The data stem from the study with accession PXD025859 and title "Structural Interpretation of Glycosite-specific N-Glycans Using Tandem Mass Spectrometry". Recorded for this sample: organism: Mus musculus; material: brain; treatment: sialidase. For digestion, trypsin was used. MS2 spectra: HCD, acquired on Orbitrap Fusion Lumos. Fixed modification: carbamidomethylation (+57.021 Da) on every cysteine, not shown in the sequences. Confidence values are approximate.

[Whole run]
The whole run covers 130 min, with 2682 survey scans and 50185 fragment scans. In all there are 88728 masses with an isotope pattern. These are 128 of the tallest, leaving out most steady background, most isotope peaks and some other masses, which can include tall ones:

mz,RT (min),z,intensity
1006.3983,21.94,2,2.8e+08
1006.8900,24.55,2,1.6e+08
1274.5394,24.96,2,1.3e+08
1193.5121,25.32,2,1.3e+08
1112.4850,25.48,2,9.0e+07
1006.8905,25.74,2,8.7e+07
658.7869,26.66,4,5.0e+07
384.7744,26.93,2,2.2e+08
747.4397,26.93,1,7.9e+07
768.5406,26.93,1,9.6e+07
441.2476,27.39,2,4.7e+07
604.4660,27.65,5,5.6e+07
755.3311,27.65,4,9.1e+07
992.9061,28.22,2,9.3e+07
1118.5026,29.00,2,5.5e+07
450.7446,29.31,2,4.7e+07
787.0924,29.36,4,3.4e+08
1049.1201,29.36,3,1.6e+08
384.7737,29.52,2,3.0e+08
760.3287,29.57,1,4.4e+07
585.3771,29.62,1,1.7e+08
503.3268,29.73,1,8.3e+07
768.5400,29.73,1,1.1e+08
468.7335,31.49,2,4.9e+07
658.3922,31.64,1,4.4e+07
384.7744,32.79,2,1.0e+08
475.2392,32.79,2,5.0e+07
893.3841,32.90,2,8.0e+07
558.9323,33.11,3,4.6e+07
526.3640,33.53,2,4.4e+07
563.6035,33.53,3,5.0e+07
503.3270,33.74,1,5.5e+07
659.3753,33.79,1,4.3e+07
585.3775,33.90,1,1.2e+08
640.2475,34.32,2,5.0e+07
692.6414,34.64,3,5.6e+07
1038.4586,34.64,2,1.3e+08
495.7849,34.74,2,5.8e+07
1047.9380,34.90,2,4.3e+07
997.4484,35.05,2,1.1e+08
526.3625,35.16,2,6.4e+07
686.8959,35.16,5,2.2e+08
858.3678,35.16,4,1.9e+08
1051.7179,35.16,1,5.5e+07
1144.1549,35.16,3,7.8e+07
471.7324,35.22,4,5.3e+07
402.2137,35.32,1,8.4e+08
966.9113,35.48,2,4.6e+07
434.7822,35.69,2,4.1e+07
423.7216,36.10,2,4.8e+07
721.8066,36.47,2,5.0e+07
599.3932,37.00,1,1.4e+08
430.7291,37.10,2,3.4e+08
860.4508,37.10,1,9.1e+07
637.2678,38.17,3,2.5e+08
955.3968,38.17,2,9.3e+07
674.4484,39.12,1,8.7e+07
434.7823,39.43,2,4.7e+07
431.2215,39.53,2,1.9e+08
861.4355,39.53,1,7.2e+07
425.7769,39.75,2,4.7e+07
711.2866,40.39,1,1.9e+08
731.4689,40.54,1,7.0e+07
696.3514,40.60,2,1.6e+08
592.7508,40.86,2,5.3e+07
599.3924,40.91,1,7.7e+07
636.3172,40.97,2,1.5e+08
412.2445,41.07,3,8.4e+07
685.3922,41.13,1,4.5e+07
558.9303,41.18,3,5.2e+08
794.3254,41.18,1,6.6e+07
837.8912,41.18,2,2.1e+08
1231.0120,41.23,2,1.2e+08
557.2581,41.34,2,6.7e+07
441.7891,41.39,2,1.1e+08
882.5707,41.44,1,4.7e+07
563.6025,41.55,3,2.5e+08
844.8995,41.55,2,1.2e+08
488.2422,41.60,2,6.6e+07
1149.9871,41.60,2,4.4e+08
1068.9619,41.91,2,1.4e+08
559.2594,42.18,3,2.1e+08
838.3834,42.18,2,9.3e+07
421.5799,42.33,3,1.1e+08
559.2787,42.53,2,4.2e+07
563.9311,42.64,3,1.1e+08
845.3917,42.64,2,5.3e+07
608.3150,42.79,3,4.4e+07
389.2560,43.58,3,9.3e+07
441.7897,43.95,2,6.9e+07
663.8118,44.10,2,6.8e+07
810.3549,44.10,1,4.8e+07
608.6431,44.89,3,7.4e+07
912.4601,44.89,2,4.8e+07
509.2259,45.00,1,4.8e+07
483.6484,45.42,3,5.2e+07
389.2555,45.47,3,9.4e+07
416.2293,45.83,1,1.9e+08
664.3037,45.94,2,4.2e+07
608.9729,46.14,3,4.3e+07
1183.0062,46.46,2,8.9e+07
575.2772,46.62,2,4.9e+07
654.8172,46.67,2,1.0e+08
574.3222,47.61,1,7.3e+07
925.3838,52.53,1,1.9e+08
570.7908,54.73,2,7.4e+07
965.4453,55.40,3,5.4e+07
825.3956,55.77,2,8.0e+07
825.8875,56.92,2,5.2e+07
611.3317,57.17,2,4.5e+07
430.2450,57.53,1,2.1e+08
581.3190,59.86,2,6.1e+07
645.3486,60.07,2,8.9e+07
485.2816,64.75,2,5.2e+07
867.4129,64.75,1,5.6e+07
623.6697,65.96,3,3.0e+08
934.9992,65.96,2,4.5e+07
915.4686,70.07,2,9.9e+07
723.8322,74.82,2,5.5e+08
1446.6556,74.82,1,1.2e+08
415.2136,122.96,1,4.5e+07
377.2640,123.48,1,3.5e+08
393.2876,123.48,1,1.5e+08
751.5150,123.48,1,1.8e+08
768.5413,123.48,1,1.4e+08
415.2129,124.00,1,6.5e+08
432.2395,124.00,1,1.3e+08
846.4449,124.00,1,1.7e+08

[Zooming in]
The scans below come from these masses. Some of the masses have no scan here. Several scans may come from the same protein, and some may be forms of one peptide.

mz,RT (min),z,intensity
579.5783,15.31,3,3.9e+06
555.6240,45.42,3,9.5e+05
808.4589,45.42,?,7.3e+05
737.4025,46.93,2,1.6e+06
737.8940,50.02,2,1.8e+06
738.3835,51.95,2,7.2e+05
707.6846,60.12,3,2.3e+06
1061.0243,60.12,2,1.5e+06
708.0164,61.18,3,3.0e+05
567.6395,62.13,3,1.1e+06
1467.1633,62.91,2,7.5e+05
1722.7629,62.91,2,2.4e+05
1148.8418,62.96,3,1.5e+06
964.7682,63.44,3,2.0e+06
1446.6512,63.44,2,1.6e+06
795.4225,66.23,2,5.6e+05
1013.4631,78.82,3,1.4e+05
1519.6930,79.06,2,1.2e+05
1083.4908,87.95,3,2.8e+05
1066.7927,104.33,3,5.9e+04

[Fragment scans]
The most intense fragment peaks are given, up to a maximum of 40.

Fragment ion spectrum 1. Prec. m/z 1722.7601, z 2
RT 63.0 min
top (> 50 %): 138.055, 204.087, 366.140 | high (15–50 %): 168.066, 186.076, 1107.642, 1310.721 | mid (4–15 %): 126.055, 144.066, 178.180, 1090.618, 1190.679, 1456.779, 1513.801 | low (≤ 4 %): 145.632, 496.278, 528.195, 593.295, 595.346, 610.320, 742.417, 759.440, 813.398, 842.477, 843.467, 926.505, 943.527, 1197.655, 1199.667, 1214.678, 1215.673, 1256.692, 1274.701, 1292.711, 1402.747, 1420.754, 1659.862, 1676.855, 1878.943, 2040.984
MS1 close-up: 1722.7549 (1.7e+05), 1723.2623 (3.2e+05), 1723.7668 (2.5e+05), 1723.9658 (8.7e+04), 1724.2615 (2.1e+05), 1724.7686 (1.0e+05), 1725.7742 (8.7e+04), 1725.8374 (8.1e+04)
Suggested sequence: VLTLAN[Glycan:HexNAc6Hex6Fuc1]FTTK (confidence 0.90)
Peak assignments:
- oxonium HexNAc fragment, 138.06
- oxonium HexNAc fragment, 144.07
- oxonium HexNAc-2H2O, 168.07
- oxonium HexNAc-H2O, 186.08
- oxonium HexNAc, 204.09
- oxonium HexHexNAc, 366.14
- y4, 496.28
- oxonium Hex2HexNAc, 528.20
- y5-NH3, 593.30
- b6-NH3, 595.35
- y5, 610.32
- b7-NH3, 742.42
- b7, 759.44
- b8-H2O, 842.48
- b8-NH3, 843.47
- b9-H2O, 943.53
- Y0, 1107.64
- Y1, 1310.72
- Y1+Fuc, 1456.78
- Y2, 1513.80
- Y2+Fuc, 1659.86

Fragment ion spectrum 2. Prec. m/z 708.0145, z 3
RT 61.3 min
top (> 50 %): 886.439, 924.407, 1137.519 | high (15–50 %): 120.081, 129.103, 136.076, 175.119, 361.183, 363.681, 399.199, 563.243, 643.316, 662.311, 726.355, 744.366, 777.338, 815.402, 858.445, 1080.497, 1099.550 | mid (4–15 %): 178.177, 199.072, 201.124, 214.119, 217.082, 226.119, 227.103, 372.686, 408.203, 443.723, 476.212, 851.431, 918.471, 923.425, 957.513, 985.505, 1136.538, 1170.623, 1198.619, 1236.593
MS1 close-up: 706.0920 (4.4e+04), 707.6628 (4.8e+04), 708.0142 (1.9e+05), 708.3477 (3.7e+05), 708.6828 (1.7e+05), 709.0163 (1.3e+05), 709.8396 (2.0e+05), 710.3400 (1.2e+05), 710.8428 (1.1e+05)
Suggested sequence: RGTGGVDTAAVGGVFDVSN[Deamidated]ADR (confidence 0.99)
Peak assignments:
- F immonium, 120.08
- y1, 175.12
- internal DT-H2O, 199.07
- internal GGV, 214.12
- internal DT, 217.08
- y3, 361.18
- b8-H2O^2, 363.68
- b8^2, 372.69
- b9-H2O^2, 399.20
- b9^2, 408.20
- b10^2, 443.72
- y4, 476.21
- y5, 563.24
- b7, 643.32
- y6, 662.31
- b8-H2O, 726.36
- b8, 744.37
- y7, 777.34
- b9, 815.40
- a10, 858.45
- b10, 886.44
- y8, 924.41
- a11, 957.51
- b11, 985.51
- y10, 1080.50
- b13, 1099.55
- y11, 1137.52
- a14, 1170.62
- b14, 1198.62
- y12, 1236.59

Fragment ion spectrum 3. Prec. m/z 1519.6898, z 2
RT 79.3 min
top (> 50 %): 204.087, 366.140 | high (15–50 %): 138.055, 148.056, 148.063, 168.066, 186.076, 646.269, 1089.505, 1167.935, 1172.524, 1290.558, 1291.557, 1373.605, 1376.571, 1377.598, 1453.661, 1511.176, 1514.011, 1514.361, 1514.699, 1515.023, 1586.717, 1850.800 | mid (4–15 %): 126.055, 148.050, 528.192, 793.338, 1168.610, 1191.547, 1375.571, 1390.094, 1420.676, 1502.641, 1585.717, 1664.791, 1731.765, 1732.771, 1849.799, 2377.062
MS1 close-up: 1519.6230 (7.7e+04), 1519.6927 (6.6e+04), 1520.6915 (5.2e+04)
Suggested sequence: LLNQ[Deamidated]EEGEYYNVPIPEGDEEGNMELR (confidence 0.15) or LLN[Deamidated]QEEGEYYNVPIPEGDEEGNMELR (confidence 0.15) or LLNQEEGEYYN[Deamidated]VPIPEGDEEGNMELR (confidence 0.10)
Same sequence; the site is what is uncertain.
Peak assignments, taking the likeliest candidate:
- y12, 1375.57
- y12 iso1, 1376.57
- b12, 1453.66
- precursor-NH3^2, 1511.18
- y14, 1585.72
- y14 iso1, 1586.72
- b21, 2377.06

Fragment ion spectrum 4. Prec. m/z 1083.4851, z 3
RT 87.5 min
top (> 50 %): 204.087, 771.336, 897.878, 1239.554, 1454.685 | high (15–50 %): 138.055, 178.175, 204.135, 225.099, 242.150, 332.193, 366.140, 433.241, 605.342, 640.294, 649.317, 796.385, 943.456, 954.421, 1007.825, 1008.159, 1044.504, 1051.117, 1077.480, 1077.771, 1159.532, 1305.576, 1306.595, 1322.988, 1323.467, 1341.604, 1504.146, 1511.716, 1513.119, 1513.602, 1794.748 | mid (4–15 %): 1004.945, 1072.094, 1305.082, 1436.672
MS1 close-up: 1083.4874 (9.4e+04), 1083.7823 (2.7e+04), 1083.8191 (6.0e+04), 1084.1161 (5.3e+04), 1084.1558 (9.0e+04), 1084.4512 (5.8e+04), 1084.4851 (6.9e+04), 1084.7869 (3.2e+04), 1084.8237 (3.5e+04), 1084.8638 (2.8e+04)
Suggested sequence: no reliable match

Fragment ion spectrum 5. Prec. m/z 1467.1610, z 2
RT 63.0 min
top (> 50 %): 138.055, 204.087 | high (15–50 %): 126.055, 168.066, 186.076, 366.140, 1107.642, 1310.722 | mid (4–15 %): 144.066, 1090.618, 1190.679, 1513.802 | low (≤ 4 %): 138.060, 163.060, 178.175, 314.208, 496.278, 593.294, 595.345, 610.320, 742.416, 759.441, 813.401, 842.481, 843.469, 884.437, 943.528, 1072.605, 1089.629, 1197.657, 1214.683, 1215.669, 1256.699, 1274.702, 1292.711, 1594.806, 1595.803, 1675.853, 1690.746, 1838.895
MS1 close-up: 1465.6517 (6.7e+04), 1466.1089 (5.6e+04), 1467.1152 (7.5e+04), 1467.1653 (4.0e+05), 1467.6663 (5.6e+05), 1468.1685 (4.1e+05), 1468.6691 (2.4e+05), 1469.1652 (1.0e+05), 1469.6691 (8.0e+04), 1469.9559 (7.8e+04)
Suggested sequence: VLTLAN[Glycan:HexNAc5Hex5]FTTK (confidence 0.90)
Peak assignments:
- oxonium HexNAc fragment, 138.06
- oxonium HexNAc fragment, 144.07
- oxonium HexNAc-2H2O, 168.07
- oxonium HexNAc-H2O, 186.08
- oxonium HexNAc, 204.09
- b3, 314.21
- oxonium HexHexNAc, 366.14
- y4, 496.28
- y5-NH3, 593.29
- b6-NH3, 595.35
- y5, 610.32
- b7-NH3, 742.42
- b7, 759.44
- b8-H2O, 842.48
- b8-NH3, 843.47
- b9-H2O, 943.53
- Y0, 1107.64
- Y1, 1310.72
- Y2, 1513.80
- Y3, 1675.85

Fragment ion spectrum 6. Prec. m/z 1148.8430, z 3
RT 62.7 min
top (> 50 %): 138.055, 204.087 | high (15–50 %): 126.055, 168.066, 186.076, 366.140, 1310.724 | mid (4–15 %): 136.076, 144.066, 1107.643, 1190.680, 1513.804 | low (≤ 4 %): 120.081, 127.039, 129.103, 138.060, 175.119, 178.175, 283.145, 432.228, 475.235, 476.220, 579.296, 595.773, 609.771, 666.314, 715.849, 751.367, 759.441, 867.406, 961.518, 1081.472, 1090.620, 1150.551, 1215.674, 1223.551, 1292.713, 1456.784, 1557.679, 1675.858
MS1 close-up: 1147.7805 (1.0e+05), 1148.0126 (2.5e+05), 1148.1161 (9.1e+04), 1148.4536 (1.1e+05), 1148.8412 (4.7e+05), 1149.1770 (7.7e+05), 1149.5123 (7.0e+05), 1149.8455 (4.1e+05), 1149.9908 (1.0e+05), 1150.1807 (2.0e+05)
Suggested sequence: VLTLAN[Glycan:HexNAc6Hex6Fuc1]FTTK (confidence 0.90)
Peak assignments:
- F immonium, 120.08
- y1-H2O, 129.10
- oxonium HexNAc fragment, 138.06
- oxonium HexNAc fragment, 144.07
- oxonium HexNAc-2H2O, 168.07
- oxonium HexNAc-H2O, 186.08
- oxonium HexNAc, 204.09
- oxonium HexHexNAc, 366.14
- b7, 759.44
- b9, 961.52
- Y0, 1107.64
- Y1, 1310.72
- Y1+Fuc, 1456.78
- Y2, 1513.80
- Y3, 1675.86

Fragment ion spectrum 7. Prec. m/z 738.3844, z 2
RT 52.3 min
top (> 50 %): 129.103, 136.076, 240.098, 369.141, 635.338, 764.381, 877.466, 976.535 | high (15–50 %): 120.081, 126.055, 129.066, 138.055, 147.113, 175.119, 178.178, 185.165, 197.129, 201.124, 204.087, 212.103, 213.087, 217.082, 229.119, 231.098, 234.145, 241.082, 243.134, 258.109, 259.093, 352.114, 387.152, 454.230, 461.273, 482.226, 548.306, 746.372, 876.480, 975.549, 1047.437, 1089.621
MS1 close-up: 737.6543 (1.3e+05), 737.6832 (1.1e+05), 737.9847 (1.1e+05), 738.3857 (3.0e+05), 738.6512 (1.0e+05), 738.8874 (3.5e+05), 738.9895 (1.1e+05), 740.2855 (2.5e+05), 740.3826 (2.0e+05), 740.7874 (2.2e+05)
Suggested sequence: EQQ[Deamidated]IVIQ[Deamidated]SSGGLSK (confidence 0.85) or EQ[Deamidated]QIVIQ[Deamidated]SSGGLSK (confidence 0.10)
Same sequence; the site is what is uncertain.
Peak assignments, taking the likeliest candidate:
- y1-H2O, 129.10
- y1, 147.11
- internal LS, 201.12
- internal Q[Deamidated]S, 217.08
- y2, 234.15
- b2-H2O, 240.10
- b2-NH3, 241.08
- internal Q[Deamidated]I, 243.13
- b2, 258.11
- b3-H2O, 369.14
- b3, 387.15
- y5, 461.27
- b4-H2O, 482.23
- y6, 548.31
- y7, 635.34
- y8-H2O, 746.37
- y8, 764.38
- y9, 877.47
- y10, 976.54
- y11, 1089.62

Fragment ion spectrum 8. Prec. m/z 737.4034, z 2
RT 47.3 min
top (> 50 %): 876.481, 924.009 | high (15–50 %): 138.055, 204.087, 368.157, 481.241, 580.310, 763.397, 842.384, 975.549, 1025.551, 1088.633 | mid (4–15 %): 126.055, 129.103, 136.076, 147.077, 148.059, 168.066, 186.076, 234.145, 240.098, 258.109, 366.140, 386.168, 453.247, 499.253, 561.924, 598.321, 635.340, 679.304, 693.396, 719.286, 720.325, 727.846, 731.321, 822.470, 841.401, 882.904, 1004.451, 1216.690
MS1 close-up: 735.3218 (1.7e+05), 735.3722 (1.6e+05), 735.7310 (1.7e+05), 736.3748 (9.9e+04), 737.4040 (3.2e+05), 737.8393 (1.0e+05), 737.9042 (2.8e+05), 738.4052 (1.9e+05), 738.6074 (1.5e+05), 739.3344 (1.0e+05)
Against scan 7, this peptide measures about 1.96 Da lighter. Shared peaks include that scan's b2, y2 and y7.
Suggested sequence: EQQIVIQSSGGLSK (confidence 0.99)
Peak assignments:
- y1-H2O, 129.10
- y2, 234.15
- b2-H2O, 240.10
- b2, 258.11
- b3-H2O, 368.16
- b3, 386.17
- b4-H2O, 481.24
- b4, 499.25
- b5-H2O, 580.31
- b5, 598.32
- y7, 635.34
- b6-H2O, 693.40
- y8, 763.40
- y9, 876.48
- y10, 975.55
- y11, 1088.63
- y12, 1216.69

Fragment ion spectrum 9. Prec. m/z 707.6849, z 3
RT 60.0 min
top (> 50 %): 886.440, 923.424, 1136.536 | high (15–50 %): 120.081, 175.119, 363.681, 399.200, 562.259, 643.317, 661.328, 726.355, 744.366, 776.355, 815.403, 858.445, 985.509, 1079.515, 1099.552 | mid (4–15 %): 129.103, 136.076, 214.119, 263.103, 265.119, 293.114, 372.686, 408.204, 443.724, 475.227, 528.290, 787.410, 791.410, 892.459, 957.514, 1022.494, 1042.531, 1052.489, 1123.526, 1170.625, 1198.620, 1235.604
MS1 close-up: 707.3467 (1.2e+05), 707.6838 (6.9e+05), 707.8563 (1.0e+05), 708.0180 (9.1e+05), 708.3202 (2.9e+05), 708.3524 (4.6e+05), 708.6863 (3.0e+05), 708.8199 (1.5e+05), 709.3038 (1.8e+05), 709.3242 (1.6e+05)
Relative to scan 2, the neutral mass is about 0.99 Da lighter. The peaks in common include scan 2's b9, b9^2, b10, b10^2, b11, b13, b14 and y1. Moved by the same mass: scan 2's y4 to 475.23, y5 to 562.26, y6 to 661.33, y7 to 776.36, y8 to 923.42.
Suggested sequence: RGTGGVDTAAVGGVFDVSNADR (confidence 0.99)
Peak assignments:
- F immonium, 120.08
- y1, 175.12
- internal GGV, 214.12
- internal FD, 263.10
- b8-H2O^2, 363.68
- b8^2, 372.69
- b9-H2O^2, 399.20
- b9^2, 408.20
- b10^2, 443.72
- y4, 475.23
- b6, 528.29
- y5, 562.26
- b7, 643.32
- y6, 661.33
- b8-H2O, 726.36
- b8, 744.37
- y7, 776.36
- a9, 787.41
- b9, 815.40
- a10, 858.45
- b10, 886.44
- y8, 923.42
- a11, 957.51
- b11, 985.51
- y9, 1022.49
- b12, 1042.53
- y10, 1079.52
- b13, 1099.55
- y11, 1136.54
- a14, 1170.63
- b14, 1198.62
- y12, 1235.60

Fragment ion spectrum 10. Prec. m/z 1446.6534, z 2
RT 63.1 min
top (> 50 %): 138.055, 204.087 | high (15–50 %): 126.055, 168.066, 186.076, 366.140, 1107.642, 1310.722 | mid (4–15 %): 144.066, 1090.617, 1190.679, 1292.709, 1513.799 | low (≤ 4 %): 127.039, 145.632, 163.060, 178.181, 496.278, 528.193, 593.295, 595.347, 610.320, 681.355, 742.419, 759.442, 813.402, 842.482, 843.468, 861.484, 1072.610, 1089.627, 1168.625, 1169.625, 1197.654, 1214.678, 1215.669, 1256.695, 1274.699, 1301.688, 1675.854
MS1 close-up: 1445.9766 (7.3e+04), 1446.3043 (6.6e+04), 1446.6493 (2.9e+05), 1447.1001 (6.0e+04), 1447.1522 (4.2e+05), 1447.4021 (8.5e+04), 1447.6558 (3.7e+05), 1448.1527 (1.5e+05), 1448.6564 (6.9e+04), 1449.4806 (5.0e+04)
Suggested sequence: VLTLANFTTK, glycosylated (about 1785 Da of glycan, composition uncertain) (confidence 0.90)
Peak assignments:
- oxonium HexNAc fragment, 138.06
- oxonium HexNAc fragment, 144.07
- oxonium HexNAc-2H2O, 168.07
- oxonium HexNAc-H2O, 186.08
- oxonium HexNAc, 204.09
- oxonium HexHexNAc, 366.14
- y4, 496.28
- oxonium Hex2HexNAc, 528.19
- y5-NH3, 593.30
- b6-NH3, 595.35
- y5, 610.32
- y6, 681.36
- b7-NH3, 742.42
- b7, 759.44
- b8-H2O, 842.48
- b8-NH3, 843.47
- Y0, 1107.64
- Y1, 1310.72
- Y2, 1513.80
- Y3, 1675.85

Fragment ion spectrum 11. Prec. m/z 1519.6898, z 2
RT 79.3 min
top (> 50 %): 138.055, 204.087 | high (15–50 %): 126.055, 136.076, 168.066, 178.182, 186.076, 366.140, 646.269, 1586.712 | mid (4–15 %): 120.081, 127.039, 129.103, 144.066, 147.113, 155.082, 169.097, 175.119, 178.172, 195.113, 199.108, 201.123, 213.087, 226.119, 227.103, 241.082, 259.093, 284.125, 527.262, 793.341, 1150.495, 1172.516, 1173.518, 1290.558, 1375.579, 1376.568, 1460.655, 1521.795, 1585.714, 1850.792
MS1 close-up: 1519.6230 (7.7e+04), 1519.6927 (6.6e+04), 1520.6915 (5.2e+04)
Suggested sequence: LLNQEEGEYYNVPIPEGDEEGN[Deamidated]MELR (confidence 0.15) or LLNQEEGEYYN[Deamidated]VPIPEGDEEGNMELR (confidence 0.15) or LLNQ[Deamidated]EEGEYYNVPIPEGDEEGNMELR (confidence 0.10) or LLN[Deamidated]QEEGEYYNVPIPEGDEEGNMELR (confidence 0.05)
Same sequence; the site is what is uncertain.
Peak assignments, taking the likeliest candidate:
- Y immonium, 136.08
- y1, 175.12
- y12, 1376.57
- y14, 1586.71

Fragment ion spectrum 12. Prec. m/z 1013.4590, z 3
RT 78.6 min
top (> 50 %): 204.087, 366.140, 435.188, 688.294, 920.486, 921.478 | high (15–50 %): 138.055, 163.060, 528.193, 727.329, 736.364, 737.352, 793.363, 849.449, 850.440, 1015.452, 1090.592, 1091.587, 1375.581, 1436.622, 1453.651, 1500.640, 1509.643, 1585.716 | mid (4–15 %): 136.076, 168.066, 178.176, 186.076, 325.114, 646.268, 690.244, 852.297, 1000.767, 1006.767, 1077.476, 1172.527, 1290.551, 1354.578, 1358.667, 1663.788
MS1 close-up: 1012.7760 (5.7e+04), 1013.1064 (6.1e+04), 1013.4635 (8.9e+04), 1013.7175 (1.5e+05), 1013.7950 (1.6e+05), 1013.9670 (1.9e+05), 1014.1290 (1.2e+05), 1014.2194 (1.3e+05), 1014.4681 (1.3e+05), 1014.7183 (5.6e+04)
Suggested sequence: LLNQ[Deamidated]EEGEYYNVPIPEGDEEGNMELR (confidence 0.35) or LLN[Deamidated]QEEGEYYNVPIPEGDEEGNMELR (confidence 0.15)
Same sequence; the site is what is uncertain.
Peak assignments, taking the likeliest candidate:
- Y immonium, 136.08
- internal PEGDE, 528.19
- y12^2, 688.29
- y14^2, 793.36
- b9, 1077.48
- b11, 1354.58
- y12, 1375.58
- b12-NH3, 1436.62
- b12, 1453.65
- y14, 1585.72
- b14, 1663.79

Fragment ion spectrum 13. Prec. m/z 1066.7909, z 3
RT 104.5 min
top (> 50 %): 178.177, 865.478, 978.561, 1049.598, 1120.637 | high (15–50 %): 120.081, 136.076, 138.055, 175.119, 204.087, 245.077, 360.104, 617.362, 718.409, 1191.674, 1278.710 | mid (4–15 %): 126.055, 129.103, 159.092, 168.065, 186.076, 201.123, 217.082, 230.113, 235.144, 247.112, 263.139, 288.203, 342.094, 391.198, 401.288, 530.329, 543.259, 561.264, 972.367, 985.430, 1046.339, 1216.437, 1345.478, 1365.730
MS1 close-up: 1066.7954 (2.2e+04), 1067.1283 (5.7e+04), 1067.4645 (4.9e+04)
Suggested sequence: VYQTS[Phospho]PTDEDEEDDESSAAALFTSELLR (confidence 0.80) or VYQT[Phospho]SPTDEDEEDDESSAAALFTSELLR (confidence 0.15)
Same sequence; the site is what is uncertain.
Peak assignments, taking the likeliest candidate:
- F immonium, 120.08
- Y immonium, 136.08
- y1, 175.12
- internal TD, 217.08
- internal QT, 230.11
- a2, 235.14
- internal DE, 245.08
- b2, 263.14
- y2, 288.20
- internal DED-H2O, 342.09
- internal DED, 360.10
- b3, 391.20
- y3, 401.29
- y4, 530.33
- b5-H3PO4, 561.26
- y5, 617.36
- y6, 718.41
- y7, 865.48
- b8, 972.37
- y8, 978.56
- y9, 1049.60
- y10, 1120.64
- y11, 1191.67
- b10, 1216.44
- y12, 1278.71
- b11, 1345.48
- y13, 1365.73

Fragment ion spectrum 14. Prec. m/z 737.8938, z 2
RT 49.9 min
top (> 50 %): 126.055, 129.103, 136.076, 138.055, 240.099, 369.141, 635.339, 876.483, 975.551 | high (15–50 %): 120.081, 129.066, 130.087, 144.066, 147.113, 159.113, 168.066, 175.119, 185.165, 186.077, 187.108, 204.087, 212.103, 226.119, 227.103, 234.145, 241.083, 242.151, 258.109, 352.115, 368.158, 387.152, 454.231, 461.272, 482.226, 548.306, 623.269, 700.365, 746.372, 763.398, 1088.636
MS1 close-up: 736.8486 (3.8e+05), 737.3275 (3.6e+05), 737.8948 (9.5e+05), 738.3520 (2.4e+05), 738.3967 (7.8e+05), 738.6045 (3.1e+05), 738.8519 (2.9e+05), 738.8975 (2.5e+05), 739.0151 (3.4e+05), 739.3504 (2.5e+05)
Compared with scan 7, the neutral mass is about 0.98 Da lighter. Shared peaks include that scan's b2, b3, y1, y2, y5, y6 and y7. Shifted by that mass: that scan's y8 to 763.40, y9 to 876.48, y10 to 975.55, y11 to 1088.64.
Suggested sequence: EQQ[Deamidated]IVIQSSGGLSK (confidence 0.99)
Peak assignments:
- y1-H2O, 129.10
- y1-NH3, 130.09
- y1, 147.11
- y2, 234.15
- b2-H2O, 240.10
- b2-NH3, 241.08
- internal IQ, 242.15
- b2, 258.11
- b3-H2O, 369.14
- b3, 387.15
- y5, 461.27
- b4-H2O, 482.23
- y6, 548.31
- y7, 635.34
- y8-NH3, 746.37
- y8, 763.40
- y9, 876.48
- y10, 975.55
- y11, 1088.64

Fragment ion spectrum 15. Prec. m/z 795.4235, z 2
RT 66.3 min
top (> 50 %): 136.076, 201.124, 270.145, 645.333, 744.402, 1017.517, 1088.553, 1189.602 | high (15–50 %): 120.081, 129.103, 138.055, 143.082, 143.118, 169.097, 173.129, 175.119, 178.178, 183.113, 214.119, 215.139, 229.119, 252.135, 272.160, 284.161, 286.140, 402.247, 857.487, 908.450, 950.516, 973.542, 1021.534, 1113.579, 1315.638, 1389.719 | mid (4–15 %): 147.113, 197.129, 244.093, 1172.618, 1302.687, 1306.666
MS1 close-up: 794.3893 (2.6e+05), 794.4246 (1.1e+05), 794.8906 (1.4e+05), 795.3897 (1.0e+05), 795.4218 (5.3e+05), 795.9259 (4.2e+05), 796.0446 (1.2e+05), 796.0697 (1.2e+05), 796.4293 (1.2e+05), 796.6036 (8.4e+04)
Suggested sequence: VTSLTACLVNQ[Deamidated]NLR (confidence 0.85) or VTSLTACLVN[Deamidated]QNLR (confidence 0.15)
Same sequence; the site is what is uncertain.
Peak assignments, taking the likeliest candidate:
- a2, 173.13
- y1, 175.12
- b2-H2O, 183.11
- internal LT-H2O, 197.13
- b2, 201.12
- internal VN, 214.12
- internal LT, 215.14
- internal NQ[Deamidated], 244.09
- b3-H2O, 270.15
- y3, 402.25
- y5, 645.33
- y6, 744.40
- y7, 857.49
- y8, 1017.52
- y9, 1088.55
- y10, 1189.60
- y11, 1302.69
- y12, 1389.72

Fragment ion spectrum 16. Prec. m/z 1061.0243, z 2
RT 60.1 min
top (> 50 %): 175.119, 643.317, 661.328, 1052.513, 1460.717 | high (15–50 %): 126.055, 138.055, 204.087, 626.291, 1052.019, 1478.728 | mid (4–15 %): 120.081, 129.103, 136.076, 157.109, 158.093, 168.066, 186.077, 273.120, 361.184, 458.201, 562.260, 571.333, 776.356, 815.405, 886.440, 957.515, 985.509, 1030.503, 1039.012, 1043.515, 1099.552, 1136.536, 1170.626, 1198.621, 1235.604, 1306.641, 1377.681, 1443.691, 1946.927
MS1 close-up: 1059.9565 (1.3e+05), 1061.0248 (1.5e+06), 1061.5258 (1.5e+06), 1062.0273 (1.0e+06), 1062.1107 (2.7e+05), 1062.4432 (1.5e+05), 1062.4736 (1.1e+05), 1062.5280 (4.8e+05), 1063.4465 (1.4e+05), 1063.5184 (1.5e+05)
The same neutral mass as scan 9, at another charge and at about the same time. Recurring here: scan 9's b13, b14, y1, y5, y6, y7, y11 and y12.
Suggested sequence: RGTGGVDTAAVGGVFDVSNADR (confidence 0.99)
Peak assignments:
- F immonium, 120.08
- y1-H2O, 157.11
- y1-NH3, 158.09
- y1, 175.12
- y2-NH3, 273.12
- y3, 361.18
- y4-NH3, 458.20
- y5, 562.26
- b7-NH3, 626.29
- b7, 643.32
- y6, 661.33
- y7, 776.36
- b9, 815.41
- b10, 886.44
- a11, 957.52
- b11, 985.51
- precursor-H2O^2, 1052.02
- precursor-NH3^2, 1052.51
- b13, 1099.55
- y11, 1136.54
- a14, 1170.63
- b14, 1198.62
- y12, 1235.60
- y13, 1306.64
- y14, 1377.68
- b16-NH3, 1443.69
- b16, 1460.72
- y15, 1478.73
- b21, 1946.93

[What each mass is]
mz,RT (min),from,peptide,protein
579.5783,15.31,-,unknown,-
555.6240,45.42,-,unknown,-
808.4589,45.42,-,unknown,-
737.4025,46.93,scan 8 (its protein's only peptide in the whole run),EQQIVIQSSGGLSK,Hspa9 (rests on one peptide)
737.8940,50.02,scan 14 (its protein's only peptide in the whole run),EQQ[Deamidated]IVIQSSGGLSK,Hspa9 (rests on one peptide)
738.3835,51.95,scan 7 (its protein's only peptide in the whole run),EQQ[Deamidated]IVIQ[Deamidated]SSGGLSK (site uncertain),Hspa9 (rests on one peptide)
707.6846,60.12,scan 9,RGTGGVDTAAVGGVFDVSNADR,Ckb
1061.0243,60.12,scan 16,RGTGGVDTAAVGGVFDVSNADR,Ckb
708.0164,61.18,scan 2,RGTGGVDTAAVGGVFDVSN[Deamidated]ADR,Ckb
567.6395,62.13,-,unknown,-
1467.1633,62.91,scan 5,VLTLAN[Glycan:HexNAc5Hex5]FTTK,Thy1
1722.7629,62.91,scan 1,VLTLAN[Glycan:HexNAc6Hex6Fuc1]FTTK,Thy1
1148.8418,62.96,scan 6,VLTLAN[Glycan:HexNAc6Hex6Fuc1]FTTK,Thy1
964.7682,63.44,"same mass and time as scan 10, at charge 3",VLTLANFTTK carrying about 1785 Da of N-glycan of unsettled composition,Thy1
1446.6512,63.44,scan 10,"VLTLANFTTK with an N-glycan of about 1785 Da, composition not settled",Thy1
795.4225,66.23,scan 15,VTSLTACLVNQ[Deamidated]NLR (site uncertain),Thy1
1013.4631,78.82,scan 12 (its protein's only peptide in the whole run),LLNQ[Deamidated]EEGEYYNVPIPEGDEEGNMELR (only a guess),"PRKCA, if the peptide is right (rests on one peptide)"
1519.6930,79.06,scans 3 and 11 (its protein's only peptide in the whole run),LLNQEEGEYYNVPIPEGDEEGN[Deamidated]MELR (only a guess),"PRKCA, if the peptide is right (rests on one peptide)"
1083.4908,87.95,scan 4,unknown,-
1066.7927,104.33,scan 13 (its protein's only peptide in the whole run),VYQTS[Phospho]PTDEDEEDDESSAAALFTSELLR (site uncertain),Tnik (rests on one peptide)

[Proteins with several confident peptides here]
- Scans 1, 5, 6, 10 and 15: 2 peptides of Thy-1 membrane glycoprotein (Thy1, P01831). These scans cover residues 22-35 and 89-98 of its 162 residues.